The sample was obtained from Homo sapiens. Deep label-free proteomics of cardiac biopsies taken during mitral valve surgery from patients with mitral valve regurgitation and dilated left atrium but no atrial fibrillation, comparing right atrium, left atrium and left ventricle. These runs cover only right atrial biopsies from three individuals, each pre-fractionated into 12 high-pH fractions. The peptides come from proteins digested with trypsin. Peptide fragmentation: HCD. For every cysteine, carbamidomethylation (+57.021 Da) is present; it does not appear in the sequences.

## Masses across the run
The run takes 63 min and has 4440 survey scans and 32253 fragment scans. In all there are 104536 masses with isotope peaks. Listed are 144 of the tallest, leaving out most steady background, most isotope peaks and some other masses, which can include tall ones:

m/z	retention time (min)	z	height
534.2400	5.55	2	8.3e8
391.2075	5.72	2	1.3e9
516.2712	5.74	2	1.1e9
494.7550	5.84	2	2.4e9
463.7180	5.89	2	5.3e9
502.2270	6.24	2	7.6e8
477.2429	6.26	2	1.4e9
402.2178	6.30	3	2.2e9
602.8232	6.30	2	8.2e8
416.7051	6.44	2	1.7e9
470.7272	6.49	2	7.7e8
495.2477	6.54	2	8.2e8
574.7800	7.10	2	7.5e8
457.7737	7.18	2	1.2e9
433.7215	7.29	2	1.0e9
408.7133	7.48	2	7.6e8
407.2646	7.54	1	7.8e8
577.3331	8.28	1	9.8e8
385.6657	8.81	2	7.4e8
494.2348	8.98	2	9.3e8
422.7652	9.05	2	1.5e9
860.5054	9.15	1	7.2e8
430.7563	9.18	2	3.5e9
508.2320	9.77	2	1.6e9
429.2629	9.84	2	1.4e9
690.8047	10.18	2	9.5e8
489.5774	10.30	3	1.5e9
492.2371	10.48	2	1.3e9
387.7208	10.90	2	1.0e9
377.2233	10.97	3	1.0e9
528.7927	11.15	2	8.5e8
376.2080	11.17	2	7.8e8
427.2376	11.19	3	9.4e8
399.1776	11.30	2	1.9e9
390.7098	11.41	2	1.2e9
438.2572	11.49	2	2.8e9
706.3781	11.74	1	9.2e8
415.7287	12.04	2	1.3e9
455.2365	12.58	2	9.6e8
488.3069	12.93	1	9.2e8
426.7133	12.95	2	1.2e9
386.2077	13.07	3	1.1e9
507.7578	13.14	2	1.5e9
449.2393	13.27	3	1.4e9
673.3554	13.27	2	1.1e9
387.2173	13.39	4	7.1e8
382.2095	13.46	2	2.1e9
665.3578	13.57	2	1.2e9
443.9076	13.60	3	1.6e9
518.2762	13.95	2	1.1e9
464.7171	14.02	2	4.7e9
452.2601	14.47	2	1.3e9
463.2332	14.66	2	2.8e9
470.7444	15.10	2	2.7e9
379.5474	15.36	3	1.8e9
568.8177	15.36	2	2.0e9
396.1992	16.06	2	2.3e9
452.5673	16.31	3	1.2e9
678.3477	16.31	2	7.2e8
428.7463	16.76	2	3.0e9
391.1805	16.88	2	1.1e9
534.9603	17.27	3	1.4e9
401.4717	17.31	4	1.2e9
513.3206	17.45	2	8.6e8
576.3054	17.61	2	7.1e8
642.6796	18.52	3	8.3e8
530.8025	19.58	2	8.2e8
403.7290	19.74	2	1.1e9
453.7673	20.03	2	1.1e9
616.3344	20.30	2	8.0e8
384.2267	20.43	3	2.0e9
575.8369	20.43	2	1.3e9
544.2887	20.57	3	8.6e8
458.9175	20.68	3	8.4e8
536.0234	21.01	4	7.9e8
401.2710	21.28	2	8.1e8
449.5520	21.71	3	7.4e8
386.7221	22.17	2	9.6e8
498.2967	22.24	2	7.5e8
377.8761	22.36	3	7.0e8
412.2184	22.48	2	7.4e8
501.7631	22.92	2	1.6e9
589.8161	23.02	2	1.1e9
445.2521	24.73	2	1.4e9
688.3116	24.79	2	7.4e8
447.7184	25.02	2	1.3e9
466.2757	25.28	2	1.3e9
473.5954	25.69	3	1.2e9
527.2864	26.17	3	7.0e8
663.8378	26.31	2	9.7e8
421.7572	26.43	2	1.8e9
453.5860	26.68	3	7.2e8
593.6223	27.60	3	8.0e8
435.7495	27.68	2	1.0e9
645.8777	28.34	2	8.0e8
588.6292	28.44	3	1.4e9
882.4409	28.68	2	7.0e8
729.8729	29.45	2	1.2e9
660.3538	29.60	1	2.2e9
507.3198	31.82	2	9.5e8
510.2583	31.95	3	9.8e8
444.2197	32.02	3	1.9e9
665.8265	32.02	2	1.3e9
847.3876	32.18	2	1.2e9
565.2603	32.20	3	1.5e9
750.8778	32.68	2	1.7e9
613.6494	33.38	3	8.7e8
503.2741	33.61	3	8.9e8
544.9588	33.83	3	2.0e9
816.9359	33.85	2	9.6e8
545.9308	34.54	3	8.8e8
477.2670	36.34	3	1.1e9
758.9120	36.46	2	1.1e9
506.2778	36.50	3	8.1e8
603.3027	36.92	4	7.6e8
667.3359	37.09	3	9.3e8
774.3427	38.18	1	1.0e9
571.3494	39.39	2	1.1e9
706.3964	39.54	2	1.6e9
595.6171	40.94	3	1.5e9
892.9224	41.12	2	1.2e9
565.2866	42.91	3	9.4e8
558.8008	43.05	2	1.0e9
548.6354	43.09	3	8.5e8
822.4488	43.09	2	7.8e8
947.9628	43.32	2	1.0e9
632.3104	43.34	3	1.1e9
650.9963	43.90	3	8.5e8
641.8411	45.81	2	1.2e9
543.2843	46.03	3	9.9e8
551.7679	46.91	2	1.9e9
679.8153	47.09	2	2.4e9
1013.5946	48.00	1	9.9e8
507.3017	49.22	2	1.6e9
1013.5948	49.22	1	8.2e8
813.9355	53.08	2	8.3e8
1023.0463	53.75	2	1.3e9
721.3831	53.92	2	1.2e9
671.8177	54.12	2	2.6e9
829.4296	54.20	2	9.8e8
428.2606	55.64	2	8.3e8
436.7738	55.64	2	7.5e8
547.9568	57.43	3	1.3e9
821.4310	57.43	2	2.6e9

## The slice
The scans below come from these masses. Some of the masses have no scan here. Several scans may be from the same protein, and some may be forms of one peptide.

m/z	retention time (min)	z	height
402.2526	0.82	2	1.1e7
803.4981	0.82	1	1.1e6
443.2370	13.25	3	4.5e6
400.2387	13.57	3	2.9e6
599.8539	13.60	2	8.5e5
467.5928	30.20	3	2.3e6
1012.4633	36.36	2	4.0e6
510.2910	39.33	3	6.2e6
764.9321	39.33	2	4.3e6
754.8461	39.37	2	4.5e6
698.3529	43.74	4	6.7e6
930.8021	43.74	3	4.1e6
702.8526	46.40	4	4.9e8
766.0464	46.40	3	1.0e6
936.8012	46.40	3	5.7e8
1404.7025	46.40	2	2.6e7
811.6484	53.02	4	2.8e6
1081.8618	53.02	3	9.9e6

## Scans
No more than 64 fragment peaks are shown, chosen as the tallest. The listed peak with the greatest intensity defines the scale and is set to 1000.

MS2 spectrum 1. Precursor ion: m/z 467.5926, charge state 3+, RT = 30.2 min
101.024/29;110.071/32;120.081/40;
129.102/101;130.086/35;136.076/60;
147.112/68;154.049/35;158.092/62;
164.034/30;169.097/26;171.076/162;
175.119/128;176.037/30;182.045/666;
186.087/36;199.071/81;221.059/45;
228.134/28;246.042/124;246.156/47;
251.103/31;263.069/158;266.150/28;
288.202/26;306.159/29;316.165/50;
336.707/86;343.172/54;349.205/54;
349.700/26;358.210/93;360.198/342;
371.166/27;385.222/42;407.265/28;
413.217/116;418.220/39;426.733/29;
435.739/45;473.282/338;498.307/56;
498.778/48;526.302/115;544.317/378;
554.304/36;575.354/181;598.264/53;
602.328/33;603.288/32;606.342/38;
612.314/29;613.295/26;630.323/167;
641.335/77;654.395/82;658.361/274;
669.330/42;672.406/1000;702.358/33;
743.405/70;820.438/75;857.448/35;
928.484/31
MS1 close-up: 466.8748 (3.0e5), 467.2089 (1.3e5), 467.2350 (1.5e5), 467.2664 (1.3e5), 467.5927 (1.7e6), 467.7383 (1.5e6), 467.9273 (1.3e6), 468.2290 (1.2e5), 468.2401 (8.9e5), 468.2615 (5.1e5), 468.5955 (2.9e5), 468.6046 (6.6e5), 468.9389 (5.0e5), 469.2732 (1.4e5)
First choice: KKD[-18.0106]FELNALNAR (possible, 60%) / KKDFE[-18.0106]LNALNAR (unlikely, 15%)
The doubt is over which residue is modified.
Fragment annotation under the best match:
| m/z | ion |
|---|---|
| 175.12 | y1 |
| 246.16 | y2 |
| 360.20 | y3 |
| 473.28 | y4 |
| 544.32 | y5 |
| 658.36 | y6 |
| 129.10 | b2^2+ |
| 630.32 | b5 |
| 743.41 | b6 |
| 857.45 | b7 |
| 928.48 | b8 |
| 158.09 | y1-NH3 |
| 343.17 | y3-NH3 |
| 641.34 | y6-NH3 |
| 169.10 | b3-NH3^2+ |
| 612.31 | b5-H2O |
| 613.30 | b5-NH3 |
| 602.33 | a5 |
| 120.08 | imm(F) |

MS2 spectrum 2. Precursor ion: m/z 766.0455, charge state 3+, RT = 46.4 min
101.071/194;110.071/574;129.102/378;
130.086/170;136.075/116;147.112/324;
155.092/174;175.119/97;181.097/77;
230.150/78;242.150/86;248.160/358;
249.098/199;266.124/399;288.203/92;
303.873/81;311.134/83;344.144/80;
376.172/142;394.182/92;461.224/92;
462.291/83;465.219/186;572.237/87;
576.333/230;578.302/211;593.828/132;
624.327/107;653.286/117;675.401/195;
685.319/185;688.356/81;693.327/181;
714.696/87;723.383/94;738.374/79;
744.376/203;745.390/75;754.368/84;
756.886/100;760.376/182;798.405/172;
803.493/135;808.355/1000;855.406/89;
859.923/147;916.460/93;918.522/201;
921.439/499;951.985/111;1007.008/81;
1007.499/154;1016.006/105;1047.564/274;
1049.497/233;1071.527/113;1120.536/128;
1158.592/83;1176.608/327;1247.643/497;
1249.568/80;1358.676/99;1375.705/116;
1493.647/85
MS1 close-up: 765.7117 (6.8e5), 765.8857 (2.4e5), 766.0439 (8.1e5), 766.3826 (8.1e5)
First choice: HQQALDDLQAEEDKVNTLTK (probable, 90%)
Fragment annotation:
| m/z | ion |
|---|---|
| 147.11 | y1 |
| 248.16 | y2 |
| 462.29 | y4 |
| 576.33 | y5 |
| 675.40 | y6 |
| 803.49 | y7 |
| 918.52 | y8 |
| 1047.56 | y9 |
| 1176.61 | y10 |
| 1247.64 | y11 |
| 624.33 | y11^2+ |
| 1375.71 | y12 |
| 688.36 | y12^2+ |
| 859.92 | y15^2+ |
| 916.46 | y16^2+ |
| 951.99 | y17^2+ |
| 1016.01 | y18^2+ |
| 266.12 | b2 |
| 394.18 | b3 |
| 465.22 | b4 |
| 578.30 | b5 |
| 693.33 | b6 |
| 808.36 | b7 |
| 921.44 | b8 |
| 461.22 | b8^2+ |
| 1049.50 | b9 |
| 1120.54 | b10 |
| 1249.57 | b11 |
| 1493.65 | b13 |
| 129.10 | y1-H2O |
| 130.09 | y1-NH3 |
| 230.15 | y2-H2O |
| 1158.59 | y10-H2O |
| 1358.68 | y12-NH3 |
| 1007.01 | y18-H2O^2+ |
| 1007.50 | y18-NH3^2+ |
| 1071.53 | y19-NH3^2+ |
| 249.10 | b2-NH3 |
| 376.17 | b3-H2O |
| 760.38 | p-NH3^3+ |
| 242.15 | internal-LQ |
| 344.14 | internal-LDD |
| 101.07 | imm(Q) |
| 110.07 | imm(H) |

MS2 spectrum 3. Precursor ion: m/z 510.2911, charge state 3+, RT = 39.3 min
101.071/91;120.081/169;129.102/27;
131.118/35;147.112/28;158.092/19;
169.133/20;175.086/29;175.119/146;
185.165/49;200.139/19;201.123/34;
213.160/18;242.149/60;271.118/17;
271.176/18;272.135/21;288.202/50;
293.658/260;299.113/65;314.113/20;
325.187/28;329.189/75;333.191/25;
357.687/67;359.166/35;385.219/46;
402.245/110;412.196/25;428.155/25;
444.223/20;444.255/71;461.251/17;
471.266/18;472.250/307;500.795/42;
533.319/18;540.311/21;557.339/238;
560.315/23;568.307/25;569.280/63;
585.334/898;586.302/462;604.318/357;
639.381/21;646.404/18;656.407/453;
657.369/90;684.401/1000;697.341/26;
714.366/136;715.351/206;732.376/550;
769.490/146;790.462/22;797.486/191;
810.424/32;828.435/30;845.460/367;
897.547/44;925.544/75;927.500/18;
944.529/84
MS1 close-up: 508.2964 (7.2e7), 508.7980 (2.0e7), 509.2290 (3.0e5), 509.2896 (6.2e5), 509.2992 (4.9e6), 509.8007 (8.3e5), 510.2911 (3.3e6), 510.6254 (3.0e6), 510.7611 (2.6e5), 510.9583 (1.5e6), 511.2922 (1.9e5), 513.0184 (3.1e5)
First choice: RDSLLVIQW[+15.9949]NIR (probable, 90%)
Fragment annotation:
| m/z | ion |
|---|---|
| 175.12 | y1 |
| 288.20 | y2 |
| 402.25 | y3 |
| 604.32 | y4 |
| 732.38 | y5 |
| 845.46 | y6 |
| 944.53 | y7 |
| 272.14 | b2 |
| 359.17 | b3 |
| 472.25 | b4 |
| 585.33 | b5 |
| 684.40 | b6 |
| 797.49 | b7 |
| 925.54 | b8 |
| 158.09 | y1-NH3 |
| 271.18 | y2-NH3 |
| 385.22 | y3-NH3 |
| 715.35 | y5-NH3 |
| 828.44 | y6-NH3 |
| 927.50 | y7-NH3 |
| 568.31 | b5-NH3 |
| 444.26 | a4 |
| 557.34 | a5 |
| 656.41 | a6 |
| 769.49 | a7 |
| 897.55 | a8 |
| 185.17 | internal-LV-CO |
| 201.12 | internal-SL |
| 213.16 | internal-LV |
| 242.15 | internal-IQ |
| 444.22 | internal-IQW[+15.9949] |
| 101.07 | imm(Q) |

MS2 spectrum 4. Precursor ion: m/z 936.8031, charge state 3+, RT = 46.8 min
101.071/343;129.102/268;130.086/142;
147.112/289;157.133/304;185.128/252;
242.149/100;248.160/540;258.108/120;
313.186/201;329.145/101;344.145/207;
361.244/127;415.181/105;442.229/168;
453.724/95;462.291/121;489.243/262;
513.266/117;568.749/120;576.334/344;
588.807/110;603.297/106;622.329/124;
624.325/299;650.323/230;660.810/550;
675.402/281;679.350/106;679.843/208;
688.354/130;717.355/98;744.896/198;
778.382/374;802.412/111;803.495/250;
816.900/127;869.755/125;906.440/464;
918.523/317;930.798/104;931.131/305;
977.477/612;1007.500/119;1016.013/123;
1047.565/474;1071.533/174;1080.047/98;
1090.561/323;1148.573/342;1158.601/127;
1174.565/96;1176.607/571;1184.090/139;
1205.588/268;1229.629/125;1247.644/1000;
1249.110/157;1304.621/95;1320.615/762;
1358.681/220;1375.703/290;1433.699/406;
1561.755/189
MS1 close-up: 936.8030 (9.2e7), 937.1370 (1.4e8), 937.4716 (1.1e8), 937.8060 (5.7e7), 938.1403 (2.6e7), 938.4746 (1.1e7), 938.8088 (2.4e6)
Relative to scan 2, this peptide measures about 512.27 Da heavier. The peaks in common include that scan's y8, y9, y10, y11, y11^2+, y12, y12^2+ and y18^2+. Shifted by that mass: that scan's b2 to 778.38 (b7 here), b3 to 906.44 (b8 here), b4 to 977.48 (b9 here), b5 to 1090.56 (b10 here), b6 to 1205.59 (b11 here).
First choice: ALQEAHQQALDDLQAEEDKVNTLTK (confident, 99%)
Fragment annotation:
| m/z | ion |
|---|---|
| 147.11 | y1 |
| 248.16 | y2 |
| 361.24 | y3 |
| 462.29 | y4 |
| 576.33 | y5 |
| 675.40 | y6 |
| 803.50 | y7 |
| 918.52 | y8 |
| 1047.57 | y9 |
| 1176.61 | y10 |
| 588.81 | y10^2+ |
| 1247.64 | y11 |
| 624.33 | y11^2+ |
| 1375.70 | y12 |
| 688.35 | y12^2+ |
| 744.90 | y13^2+ |
| 802.41 | y14^2+ |
| 1016.01 | y18^2+ |
| 1080.05 | y19^2+ |
| 1148.57 | y20^2+ |
| 1184.09 | y21^2+ |
| 185.13 | b2 |
| 313.19 | b3 |
| 442.23 | b4 |
| 513.27 | b5 |
| 650.32 | b6 |
| 778.38 | b7 |
| 906.44 | b8 |
| 453.72 | b8^2+ |
| 977.48 | b9 |
| 489.24 | b9^2+ |
| 1090.56 | b10 |
| 1205.59 | b11 |
| 603.30 | b11^2+ |
| 1320.62 | b12 |
| 660.81 | b12^2+ |
| 1433.70 | b13 |
| 717.36 | b13^2+ |
| 1561.76 | b14 |
| 816.90 | b15^2+ |
| 129.10 | y1-H2O |
| 130.09 | y1-NH3 |
| 1158.60 | y10-H2O |
| 1229.63 | y11-H2O |
| 1358.68 | y12-NH3 |
| 679.35 | y12-H2O^2+ |
| 679.84 | y12-NH3^2+ |
| 1007.50 | y18-NH3^2+ |
| 1071.53 | y19-NH3^2+ |
| 157.13 | a2 |
| 622.33 | a6 |
| 930.80 | p-H2O^3+ |
| 931.13 | p-NH3^3+ |
| 242.15 | internal-LQ |
| 258.11 | internal-QE |
| 329.15 | internal-QEA |
| 344.15 | internal-LDD |
| 415.18 | internal-ALDD |
| 101.07 | imm(Q) |

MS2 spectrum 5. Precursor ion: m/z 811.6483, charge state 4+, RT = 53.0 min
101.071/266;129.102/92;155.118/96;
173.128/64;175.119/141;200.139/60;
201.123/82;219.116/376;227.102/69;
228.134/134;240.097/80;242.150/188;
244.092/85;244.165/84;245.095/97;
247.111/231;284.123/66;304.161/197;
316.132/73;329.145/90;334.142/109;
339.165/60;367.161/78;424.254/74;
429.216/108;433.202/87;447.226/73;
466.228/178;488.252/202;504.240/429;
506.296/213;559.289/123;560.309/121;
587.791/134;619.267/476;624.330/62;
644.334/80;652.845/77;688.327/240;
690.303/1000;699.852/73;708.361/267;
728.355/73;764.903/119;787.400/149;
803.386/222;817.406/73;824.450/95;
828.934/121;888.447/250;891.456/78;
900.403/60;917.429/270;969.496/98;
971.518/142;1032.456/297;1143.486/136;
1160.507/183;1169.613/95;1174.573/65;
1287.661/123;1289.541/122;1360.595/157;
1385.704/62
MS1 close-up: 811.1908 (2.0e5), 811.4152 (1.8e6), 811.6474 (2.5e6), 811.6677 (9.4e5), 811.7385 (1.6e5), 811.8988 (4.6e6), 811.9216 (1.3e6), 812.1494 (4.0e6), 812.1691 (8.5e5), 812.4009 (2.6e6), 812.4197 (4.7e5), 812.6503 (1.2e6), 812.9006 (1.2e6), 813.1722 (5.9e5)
First choice: M[+15.9949]VSLLQEKNDLQLQVQAEQDNLADAEER (confident, 99%)
Fragment annotation:
| m/z | ion |
|---|---|
| 175.12 | y1 |
| 304.16 | y2 |
| 433.20 | y3 |
| 504.24 | y4 |
| 619.27 | y5 |
| 690.30 | y6 |
| 803.39 | y7 |
| 917.43 | y8 |
| 1032.46 | y9 |
| 1160.51 | y10 |
| 1360.60 | y12 |
| 247.11 | b2 |
| 334.14 | b3 |
| 447.23 | b4 |
| 560.31 | b5 |
| 817.41 | b7 |
| 1174.57 | b10 |
| 587.79 | b10^2+ |
| 1287.66 | b11 |
| 644.33 | b11^2+ |
| 708.36 | b12^2+ |
| 764.90 | b13^2+ |
| 828.93 | b14^2+ |
| 900.40 | y8-NH3 |
| 1143.49 | y10-NH3 |
| 316.13 | b3-H2O |
| 429.22 | b4-H2O |
| 699.85 | b12-NH3^2+ |
| 969.50 | b17-NH3^2+ |
| 219.12 | a2 |
| 173.13 | internal-SL-CO |
| 200.14 | internal-QV-CO |
| 201.12 | internal-SL |
| 228.13 | internal-QV |
| 242.15 | internal-LQ |
| 244.09 | internal-QD |
| 329.15 | internal-QAE |
| 101.07 | imm(Q) |
Another precursor seems to contribute: KYTLPPGVDPTQVSSSLSPEGTLTVEAPM[+15.9949]PK [z=4] - y2 244.17, y4 488.25, b4 506.30, y5 559.29, y6 688.33, y7 787.40, y8 888.45, b9 971.52, b11 1169.61

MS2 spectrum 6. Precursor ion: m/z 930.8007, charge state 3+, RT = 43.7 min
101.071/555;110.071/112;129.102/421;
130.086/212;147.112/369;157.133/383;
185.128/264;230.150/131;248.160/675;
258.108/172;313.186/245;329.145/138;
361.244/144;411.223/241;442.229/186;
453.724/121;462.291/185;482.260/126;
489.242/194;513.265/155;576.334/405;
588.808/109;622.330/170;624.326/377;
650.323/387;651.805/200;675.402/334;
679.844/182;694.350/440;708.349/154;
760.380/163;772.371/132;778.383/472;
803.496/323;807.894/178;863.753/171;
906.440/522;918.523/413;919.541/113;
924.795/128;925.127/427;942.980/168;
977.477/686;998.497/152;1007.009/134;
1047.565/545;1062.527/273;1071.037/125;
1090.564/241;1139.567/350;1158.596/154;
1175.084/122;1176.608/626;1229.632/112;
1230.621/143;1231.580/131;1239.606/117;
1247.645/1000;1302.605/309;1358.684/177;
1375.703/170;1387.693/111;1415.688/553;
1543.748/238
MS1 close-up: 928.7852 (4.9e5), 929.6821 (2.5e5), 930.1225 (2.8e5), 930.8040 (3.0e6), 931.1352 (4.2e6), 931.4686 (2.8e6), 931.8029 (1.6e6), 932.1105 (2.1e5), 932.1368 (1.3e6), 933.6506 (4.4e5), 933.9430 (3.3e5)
First choice: ALQEAHQQALDD[-18.0106]LQAEEDKVNTLTK (possible, 45%) / ALQEAHQQALD[-18.0106]DLQAEEDKVNTLTK (possible, 40%)
The doubt is over which residue is modified.
Fragment annotation under the best match:
| m/z | ion |
|---|---|
| 147.11 | y1 |
| 248.16 | y2 |
| 361.24 | y3 |
| 462.29 | y4 |
| 576.33 | y5 |
| 675.40 | y6 |
| 803.50 | y7 |
| 918.52 | y8 |
| 1047.57 | y9 |
| 1176.61 | y10 |
| 588.81 | y10^2+ |
| 1247.65 | y11 |
| 624.33 | y11^2+ |
| 1375.70 | y12 |
| 942.98 | y17^2+ |
| 1007.01 | y18^2+ |
| 1071.04 | y19^2+ |
| 1139.57 | y20^2+ |
| 1175.08 | y21^2+ |
| 1239.61 | y22^2+ |
| 185.13 | b2 |
| 313.19 | b3 |
| 442.23 | b4 |
| 513.27 | b5 |
| 650.32 | b6 |
| 778.38 | b7 |
| 906.44 | b8 |
| 453.72 | b8^2+ |
| 977.48 | b9 |
| 489.24 | b9^2+ |
| 1090.56 | b10 |
| 1302.61 | b12 |
| 651.81 | b12^2+ |
| 1415.69 | b13 |
| 708.35 | b13^2+ |
| 1543.75 | b14 |
| 772.37 | b14^2+ |
| 807.89 | b15^2+ |
| 129.10 | y1-H2O |
| 130.09 | y1-NH3 |
| 230.15 | y2-H2O |
| 1158.60 | y10-H2O |
| 1229.63 | y11-H2O |
| 1230.62 | y11-NH3 |
| 1358.68 | y12-NH3 |
| 679.84 | y12-NH3^2+ |
| 998.50 | y18-NH3^2+ |
| 1062.53 | y19-NH3^2+ |
| 157.13 | a2 |
| 622.33 | a6 |
| 1387.69 | a13 |
| 924.80 | p-H2O^3+ |
| 925.13 | p-NH3^3+ |
| 258.11 | internal-QE |
| 329.15 | internal-QEA |
| 101.07 | imm(Q) |
| 110.07 | imm(H) |

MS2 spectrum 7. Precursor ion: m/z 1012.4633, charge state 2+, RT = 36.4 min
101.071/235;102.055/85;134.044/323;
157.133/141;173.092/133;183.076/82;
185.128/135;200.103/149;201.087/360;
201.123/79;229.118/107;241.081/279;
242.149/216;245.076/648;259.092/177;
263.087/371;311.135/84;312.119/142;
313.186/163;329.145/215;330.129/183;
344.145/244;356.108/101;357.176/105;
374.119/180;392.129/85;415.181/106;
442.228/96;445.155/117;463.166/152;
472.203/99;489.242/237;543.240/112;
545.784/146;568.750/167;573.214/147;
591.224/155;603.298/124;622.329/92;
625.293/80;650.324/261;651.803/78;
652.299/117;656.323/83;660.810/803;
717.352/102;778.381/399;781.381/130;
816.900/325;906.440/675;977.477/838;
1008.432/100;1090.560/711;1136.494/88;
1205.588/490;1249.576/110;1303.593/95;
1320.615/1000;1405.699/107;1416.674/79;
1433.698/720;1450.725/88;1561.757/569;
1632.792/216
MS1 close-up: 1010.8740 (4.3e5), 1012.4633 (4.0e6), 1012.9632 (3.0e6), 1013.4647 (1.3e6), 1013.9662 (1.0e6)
Against scan 4, the neutral mass is about 784.48 Da lighter. The peaks in common include scan 4's b11, b11^2+, b12, b12^2+, b13, b13^2+, b14 and b15^2+. Moved by the same mass: scan 4's y8 to 134.04 (y1 here), y9 to 263.09 (y2 here), y10 to 392.13 (y3 here), y11 to 463.17 (y4 here), y12 to 591.22 (y5 here).
First choice: ALQEAHQQALDDLQAEED (confident, 99%)
Fragment annotation:
| m/z | ion |
|---|---|
| 134.04 | y1 |
| 263.09 | y2 |
| 392.13 | y3 |
| 463.17 | y4 |
| 591.22 | y5 |
| 185.13 | b2 |
| 313.19 | b3 |
| 442.23 | b4 |
| 650.32 | b6 |
| 778.38 | b7 |
| 906.44 | b8 |
| 977.48 | b9 |
| 489.24 | b9^2+ |
| 1090.56 | b10 |
| 545.78 | b10^2+ |
| 1205.59 | b11 |
| 603.30 | b11^2+ |
| 1320.62 | b12 |
| 660.81 | b12^2+ |
| 1433.70 | b13 |
| 717.35 | b13^2+ |
| 1561.76 | b14 |
| 781.38 | b14^2+ |
| 1632.79 | b15 |
| 816.90 | b15^2+ |
| 245.08 | y2-H2O |
| 374.12 | y3-H2O |
| 445.16 | y4-H2O |
| 573.21 | y5-H2O |
| 1303.59 | b12-NH3 |
| 651.80 | b12-H2O^2+ |
| 652.30 | b12-NH3^2+ |
| 1416.67 | b13-NH3 |
| 157.13 | a2 |
| 622.33 | a6 |
| 1405.70 | a13 |
| 173.09 | internal-EA-CO |
| 183.08 | internal-EA-H2O |
| 200.10 | internal-QA |
| 201.09 | internal-EA |
| 201.12 | internal-LD-CO |
| 229.12 | internal-LD |
| 241.08 | internal-EE-H2O |
| 242.15 | internal-LQ |
| 259.09 | internal-EE |
| 311.14 | internal-QEA-H2O |
| 312.12 | internal-AEE-H2O |
| 329.15 | internal-QEA |
| 330.13 | internal-AEE |
| 344.15 | internal-LDD |
| 357.18 | internal-DLQ |
| 415.18 | internal-ALDD |
| 472.20 | internal-DDLQ |
| 101.07 | imm(Q) |
| 102.06 | imm(E) |

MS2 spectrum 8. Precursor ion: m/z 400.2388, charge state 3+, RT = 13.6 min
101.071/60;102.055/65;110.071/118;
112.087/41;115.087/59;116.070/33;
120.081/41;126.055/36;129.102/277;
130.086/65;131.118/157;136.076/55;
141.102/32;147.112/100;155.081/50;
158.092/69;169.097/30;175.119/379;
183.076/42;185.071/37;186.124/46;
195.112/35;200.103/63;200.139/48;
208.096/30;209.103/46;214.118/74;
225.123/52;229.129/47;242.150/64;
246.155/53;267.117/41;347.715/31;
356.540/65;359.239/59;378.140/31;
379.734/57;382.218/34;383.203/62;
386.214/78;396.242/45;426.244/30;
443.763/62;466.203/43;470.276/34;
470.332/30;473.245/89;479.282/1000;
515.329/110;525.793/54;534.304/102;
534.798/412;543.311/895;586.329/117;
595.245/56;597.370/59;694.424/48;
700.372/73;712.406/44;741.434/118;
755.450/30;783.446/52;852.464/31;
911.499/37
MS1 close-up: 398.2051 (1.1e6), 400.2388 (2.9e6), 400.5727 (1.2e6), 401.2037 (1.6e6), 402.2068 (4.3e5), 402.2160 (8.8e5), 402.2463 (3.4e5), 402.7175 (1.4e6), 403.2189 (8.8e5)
First choice: IQAQSRGVLAR (confident, 99%)
Fragment annotation:
| m/z | ion |
|---|---|
| 175.12 | y1 |
| 246.16 | y2 |
| 359.24 | y3 |
| 515.33 | y5 |
| 379.73 | y7^2+ |
| 443.76 | y8^2+ |
| 479.28 | y9^2+ |
| 543.31 | y10^2+ |
| 242.15 | b2 |
| 158.09 | y1-NH3 |
| 229.13 | y2-NH3 |
| 741.43 | y7-NH3 |
| 470.28 | y9-H2O^2+ |
| 534.30 | y10-H2O^2+ |
| 534.80 | y10-NH3^2+ |
| 225.12 | b2-NH3 |
| 200.10 | internal-QA |
| 101.07 | imm(Q) |
| 112.09 | imm(R-NH3) |

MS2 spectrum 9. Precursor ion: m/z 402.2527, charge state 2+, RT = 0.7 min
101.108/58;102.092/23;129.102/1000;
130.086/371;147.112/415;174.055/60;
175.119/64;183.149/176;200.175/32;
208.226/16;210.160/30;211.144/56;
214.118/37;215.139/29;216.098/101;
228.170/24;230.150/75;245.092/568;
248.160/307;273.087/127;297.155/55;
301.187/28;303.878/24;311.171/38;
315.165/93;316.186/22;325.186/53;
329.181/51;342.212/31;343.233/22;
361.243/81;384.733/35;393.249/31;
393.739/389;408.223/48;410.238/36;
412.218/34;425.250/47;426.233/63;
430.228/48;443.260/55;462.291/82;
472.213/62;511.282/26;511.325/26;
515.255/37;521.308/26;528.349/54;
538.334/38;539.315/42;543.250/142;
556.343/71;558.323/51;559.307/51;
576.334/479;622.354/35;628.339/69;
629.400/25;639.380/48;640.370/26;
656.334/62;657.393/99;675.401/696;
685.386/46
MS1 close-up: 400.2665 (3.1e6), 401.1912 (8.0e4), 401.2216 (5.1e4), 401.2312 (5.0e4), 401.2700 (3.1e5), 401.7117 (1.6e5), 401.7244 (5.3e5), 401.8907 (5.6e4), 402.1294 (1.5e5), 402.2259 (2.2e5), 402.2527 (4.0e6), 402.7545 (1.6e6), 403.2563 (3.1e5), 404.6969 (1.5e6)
Against scan 2, the neutral mass is about 1492.62 Da lighter. The peaks in common include scan 2's y1, y2, y4, y5 and y6.
First choice: KVNTLTK (confident, 99%)
Fragment annotation:
| m/z | ion |
|---|---|
| 147.11 | y1 |
| 248.16 | y2 |
| 361.24 | y3 |
| 462.29 | y4 |
| 576.33 | y5 |
| 675.40 | y6 |
| 228.17 | b2 |
| 342.21 | b3 |
| 443.26 | b4 |
| 556.34 | b5 |
| 657.39 | b6 |
| 129.10 | y1-H2O |
| 130.09 | y1-NH3 |
| 230.15 | y2-H2O |
| 343.23 | y3-H2O |
| 558.32 | y5-H2O |
| 559.31 | y5-NH3 |
| 210.16 | b2-H2O |
| 211.14 | b2-NH3 |
| 325.19 | b3-NH3 |
| 425.25 | b4-H2O |
| 426.23 | b4-NH3 |
| 538.33 | b5-H2O |
| 539.32 | b5-NH3 |
| 639.38 | b6-H2O |
| 640.37 | b6-NH3 |
| 101.11 | a1 |
| 200.18 | a2 |
| 528.35 | a5 |
| 629.40 | a6 |
| 393.25 | p-H2O^2+ |
| 393.74 | p-NH3^2+ |
| 214.12 | internal-VN |
| 215.14 | internal-TL |
| 216.10 | internal-NT |
| 297.16 | internal-VNT-H2O |
| 311.17 | internal-NTL-H2O |
| 315.17 | internal-VNT |
| 316.19 | internal-TLT |
| 329.18 | internal-NTL |
| 430.23 | internal-NTLT |

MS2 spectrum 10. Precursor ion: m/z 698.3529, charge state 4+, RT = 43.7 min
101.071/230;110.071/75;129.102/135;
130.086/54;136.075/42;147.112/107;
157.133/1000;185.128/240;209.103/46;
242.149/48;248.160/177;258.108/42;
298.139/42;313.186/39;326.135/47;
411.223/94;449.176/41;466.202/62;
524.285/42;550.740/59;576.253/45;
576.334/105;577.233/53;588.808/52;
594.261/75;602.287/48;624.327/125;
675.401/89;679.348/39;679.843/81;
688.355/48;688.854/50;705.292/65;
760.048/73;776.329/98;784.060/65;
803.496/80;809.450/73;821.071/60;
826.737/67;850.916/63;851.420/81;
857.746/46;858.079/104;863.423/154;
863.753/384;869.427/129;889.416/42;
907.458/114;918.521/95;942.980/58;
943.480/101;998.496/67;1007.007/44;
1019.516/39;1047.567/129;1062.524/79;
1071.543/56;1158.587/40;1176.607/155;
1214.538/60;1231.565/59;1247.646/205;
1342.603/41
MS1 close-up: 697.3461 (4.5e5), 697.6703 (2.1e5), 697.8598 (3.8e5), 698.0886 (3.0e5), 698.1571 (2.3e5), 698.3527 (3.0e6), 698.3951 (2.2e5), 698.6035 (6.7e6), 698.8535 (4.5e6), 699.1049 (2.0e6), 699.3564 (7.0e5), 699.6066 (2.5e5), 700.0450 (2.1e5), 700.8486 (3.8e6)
First choice: ALQEAHQQALDD[-18.0106]LQAEEDKVNTLTK (possible, 45%) / ALQEAHQQALD[-18.0106]DLQAEEDKVNTLTK (possible, 45%)
The doubt is over which residue is modified.
Fragment annotation under the best match:
| m/z | ion |
|---|---|
| 147.11 | y1 |
| 248.16 | y2 |
| 576.33 | y5 |
| 675.40 | y6 |
| 803.50 | y7 |
| 918.52 | y8 |
| 1047.57 | y9 |
| 524.29 | y9^2+ |
| 1176.61 | y10 |
| 588.81 | y10^2+ |
| 1247.65 | y11 |
| 624.33 | y11^2+ |
| 688.36 | y12^2+ |
| 850.92 | y15^2+ |
| 907.46 | y16^2+ |
| 942.98 | y17^2+ |
| 1007.01 | y18^2+ |
| 760.05 | y20^3+ |
| 826.74 | y22^3+ |
| 869.43 | y23^3+ |
| 185.13 | b2 |
| 313.19 | b3 |
| 129.10 | y1-H2O |
| 130.09 | y1-NH3 |
| 1158.59 | y10-H2O |
| 679.35 | y12-H2O^2+ |
| 679.84 | y12-NH3^2+ |
| 998.50 | y18-NH3^2+ |
| 1062.52 | y19-NH3^2+ |
| 889.42 | b8-NH3 |
| 157.13 | a2 |
| 209.10 | internal-AH |
| 242.15 | internal-LQ |
| 258.11 | internal-QE |
| 326.14 | internal-LDD[-18.0106] |
| 466.20 | internal-QEAH |
| 101.07 | imm(Q) |
| 110.07 | imm(H) |
| 688.85 | y12^2+ iso1 |
| 851.42 | y15^2+ iso1 |
| 943.48 | y17^2+ iso1 |

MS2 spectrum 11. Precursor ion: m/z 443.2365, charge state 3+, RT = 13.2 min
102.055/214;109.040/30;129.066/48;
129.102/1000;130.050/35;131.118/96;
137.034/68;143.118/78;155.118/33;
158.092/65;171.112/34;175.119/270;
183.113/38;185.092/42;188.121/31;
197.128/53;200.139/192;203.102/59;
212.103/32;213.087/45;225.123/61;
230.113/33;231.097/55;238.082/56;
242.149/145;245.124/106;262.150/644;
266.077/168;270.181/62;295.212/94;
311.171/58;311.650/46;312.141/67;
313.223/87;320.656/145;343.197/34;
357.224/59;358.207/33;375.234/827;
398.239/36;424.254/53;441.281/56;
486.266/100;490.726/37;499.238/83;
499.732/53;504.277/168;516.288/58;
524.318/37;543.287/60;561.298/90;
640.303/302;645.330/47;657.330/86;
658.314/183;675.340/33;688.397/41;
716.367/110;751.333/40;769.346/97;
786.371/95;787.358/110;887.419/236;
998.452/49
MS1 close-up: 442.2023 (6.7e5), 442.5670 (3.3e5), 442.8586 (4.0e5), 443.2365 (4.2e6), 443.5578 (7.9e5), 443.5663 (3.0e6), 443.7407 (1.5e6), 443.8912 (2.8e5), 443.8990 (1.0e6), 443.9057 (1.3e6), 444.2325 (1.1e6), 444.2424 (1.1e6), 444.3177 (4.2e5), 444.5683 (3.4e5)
First choice: AKLQTE[-18.0106]NGELSR (likely, 65%) / AKLQT[-18.0106]ENGELSR (unlikely, 15%)
The doubt is over which residue is modified.
Fragment annotation under the best match:
| m/z | ion |
|---|---|
| 175.12 | y1 |
| 262.15 | y2 |
| 375.23 | y3 |
| 188.12 | y3^2+ |
| 504.28 | y4 |
| 561.30 | y5 |
| 675.34 | y6 |
| 786.37 | y7 |
| 887.42 | y8 |
| 200.14 | b2 |
| 313.22 | b3 |
| 441.28 | b4 |
| 158.09 | y1-NH3 |
| 245.12 | y2-NH3 |
| 357.22 | y3-H2O |
| 358.21 | y3-NH3 |
| 486.27 | y4-H2O |
| 543.29 | y5-H2O |
| 657.33 | y6-H2O |
| 658.31 | y6-NH3 |
| 769.35 | y7-NH3 |
| 998.45 | y9-NH3 |
| 499.24 | y9-H2O^2+ |
| 499.73 | y9-NH3^2+ |
| 183.11 | b2-NH3 |
| 295.21 | b3-H2O |
| 424.25 | b4-NH3 |
| 524.32 | b5-H2O |
| 185.09 | internal-TE[-18.0106]-CO |
| 212.10 | internal-QT-H2O |
| 213.09 | internal-TE[-18.0106] |
| 230.11 | internal-QT |
| 242.15 | internal-LQ |
| 343.20 | internal-LQT |
| 102.06 | imm(E) |

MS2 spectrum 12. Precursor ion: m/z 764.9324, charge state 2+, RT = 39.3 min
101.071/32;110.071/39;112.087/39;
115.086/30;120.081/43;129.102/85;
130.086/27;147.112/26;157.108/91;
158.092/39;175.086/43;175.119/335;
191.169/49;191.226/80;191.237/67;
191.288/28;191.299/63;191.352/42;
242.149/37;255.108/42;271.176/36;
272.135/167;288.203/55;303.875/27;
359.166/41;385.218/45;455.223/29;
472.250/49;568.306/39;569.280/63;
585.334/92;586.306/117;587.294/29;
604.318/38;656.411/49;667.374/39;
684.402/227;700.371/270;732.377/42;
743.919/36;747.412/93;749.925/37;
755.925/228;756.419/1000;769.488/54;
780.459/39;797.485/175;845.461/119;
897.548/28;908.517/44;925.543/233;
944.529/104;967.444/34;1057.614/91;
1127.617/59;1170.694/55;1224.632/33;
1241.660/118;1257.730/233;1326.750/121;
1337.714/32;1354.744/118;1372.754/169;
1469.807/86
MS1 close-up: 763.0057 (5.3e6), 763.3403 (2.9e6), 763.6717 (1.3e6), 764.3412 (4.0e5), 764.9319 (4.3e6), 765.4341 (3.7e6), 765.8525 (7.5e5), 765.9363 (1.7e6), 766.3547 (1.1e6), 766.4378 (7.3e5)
Same neutral mass as scan 3, at another charge and at about the same time. Recurring here: scan 3's b7, b8, y1, y2, y4, y5, y6 and y7.
First choice: RDSLLVIQW[+15.9949]NIR (probable, 90%)
Fragment annotation:
| m/z | ion |
|---|---|
| 175.12 | y1 |
| 288.20 | y2 |
| 604.32 | y4 |
| 732.38 | y5 |
| 845.46 | y6 |
| 944.53 | y7 |
| 1057.61 | y8 |
| 1170.69 | y9 |
| 1257.73 | y10 |
| 1372.75 | y11 |
| 272.14 | b2 |
| 359.17 | b3 |
| 472.25 | b4 |
| 585.33 | b5 |
| 684.40 | b6 |
| 797.49 | b7 |
| 925.54 | b8 |
| 1127.62 | b9 |
| 1241.66 | b10 |
| 1354.74 | b11 |
| 157.11 | y1-H2O |
| 158.09 | y1-NH3 |
| 271.18 | y2-NH3 |
| 385.22 | y3-NH3 |
| 586.31 | y4-H2O |
| 587.29 | y4-NH3 |
| 255.11 | b2-NH3 |
| 455.22 | b4-NH3 |
| 568.31 | b5-NH3 |
| 667.37 | b6-NH3 |
| 780.46 | b7-NH3 |
| 908.52 | b8-NH3 |
| 1224.63 | b10-NH3 |
| 1337.71 | b11-NH3 |
| 656.41 | a6 |
| 769.49 | a7 |
| 897.55 | a8 |
| 1326.75 | a11 |
| 755.93 | p-H2O^2+ |
| 756.42 | p-NH3^2+ |
| 242.15 | internal-IQ |
| 101.07 | imm(Q) |
| 112.09 | imm(R-NH3) |

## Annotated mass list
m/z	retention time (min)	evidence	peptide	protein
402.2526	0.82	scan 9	KVNTLTK	MYH7 (or a close relative)
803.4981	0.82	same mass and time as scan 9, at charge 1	KVNTLTK	MYH7 (or a close relative)
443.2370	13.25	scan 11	AKLQTE[-18.0106]NGELSR (site uncertain)	MYH7
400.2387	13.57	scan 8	IQAQSRGVLAR	MYH7
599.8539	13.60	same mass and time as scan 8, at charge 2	IQAQSRGVLAR	MYH7
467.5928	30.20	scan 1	KKD[-18.0106]FELNALNAR (uncertain)	MYH7, if the peptide is right
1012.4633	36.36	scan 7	ALQEAHQQALDDLQAEED	MYH7 (or a close relative)
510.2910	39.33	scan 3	RDSLLVIQW[+15.9949]NIR	MYH7
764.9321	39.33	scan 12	RDSLLVIQW[+15.9949]NIR	MYH7
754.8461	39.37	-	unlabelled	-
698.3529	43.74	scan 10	ALQEAHQQALDD[-18.0106]LQAEEDKVNTLTK (site uncertain)	MYH7
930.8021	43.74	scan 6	ALQEAHQQALDD[-18.0106]LQAEEDKVNTLTK (site uncertain)	MYH7
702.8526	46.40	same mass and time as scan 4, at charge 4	ALQEAHQQALDDLQAEEDKVNTLTK	MYH7
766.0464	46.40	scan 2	HQQALDDLQAEEDKVNTLTK	MYH7
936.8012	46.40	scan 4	ALQEAHQQALDDLQAEEDKVNTLTK	MYH7
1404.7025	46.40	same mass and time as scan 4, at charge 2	ALQEAHQQALDDLQAEEDKVNTLTK	MYH7
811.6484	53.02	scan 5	M[+15.9949]VSLLQEKNDLQLQVQAEQDNLADAEER	MYH7
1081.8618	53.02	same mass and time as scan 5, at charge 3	M[+15.9949]VSLLQEKNDLQLQVQAEQDNLADAEER	MYH7

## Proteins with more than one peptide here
- Scans 2, 3, 4, 5, 6, 7, 8, 9, 10, 11 and 12: 8 peptides of Myosin-7 (MYH7, P12883). These scans cover residues 788-798, 808-819, 877-904, 998-1022 and 1278-1289 of its 1935 residues. 2 of the peptides could also come from a close relative. Scan 1 may belong here too.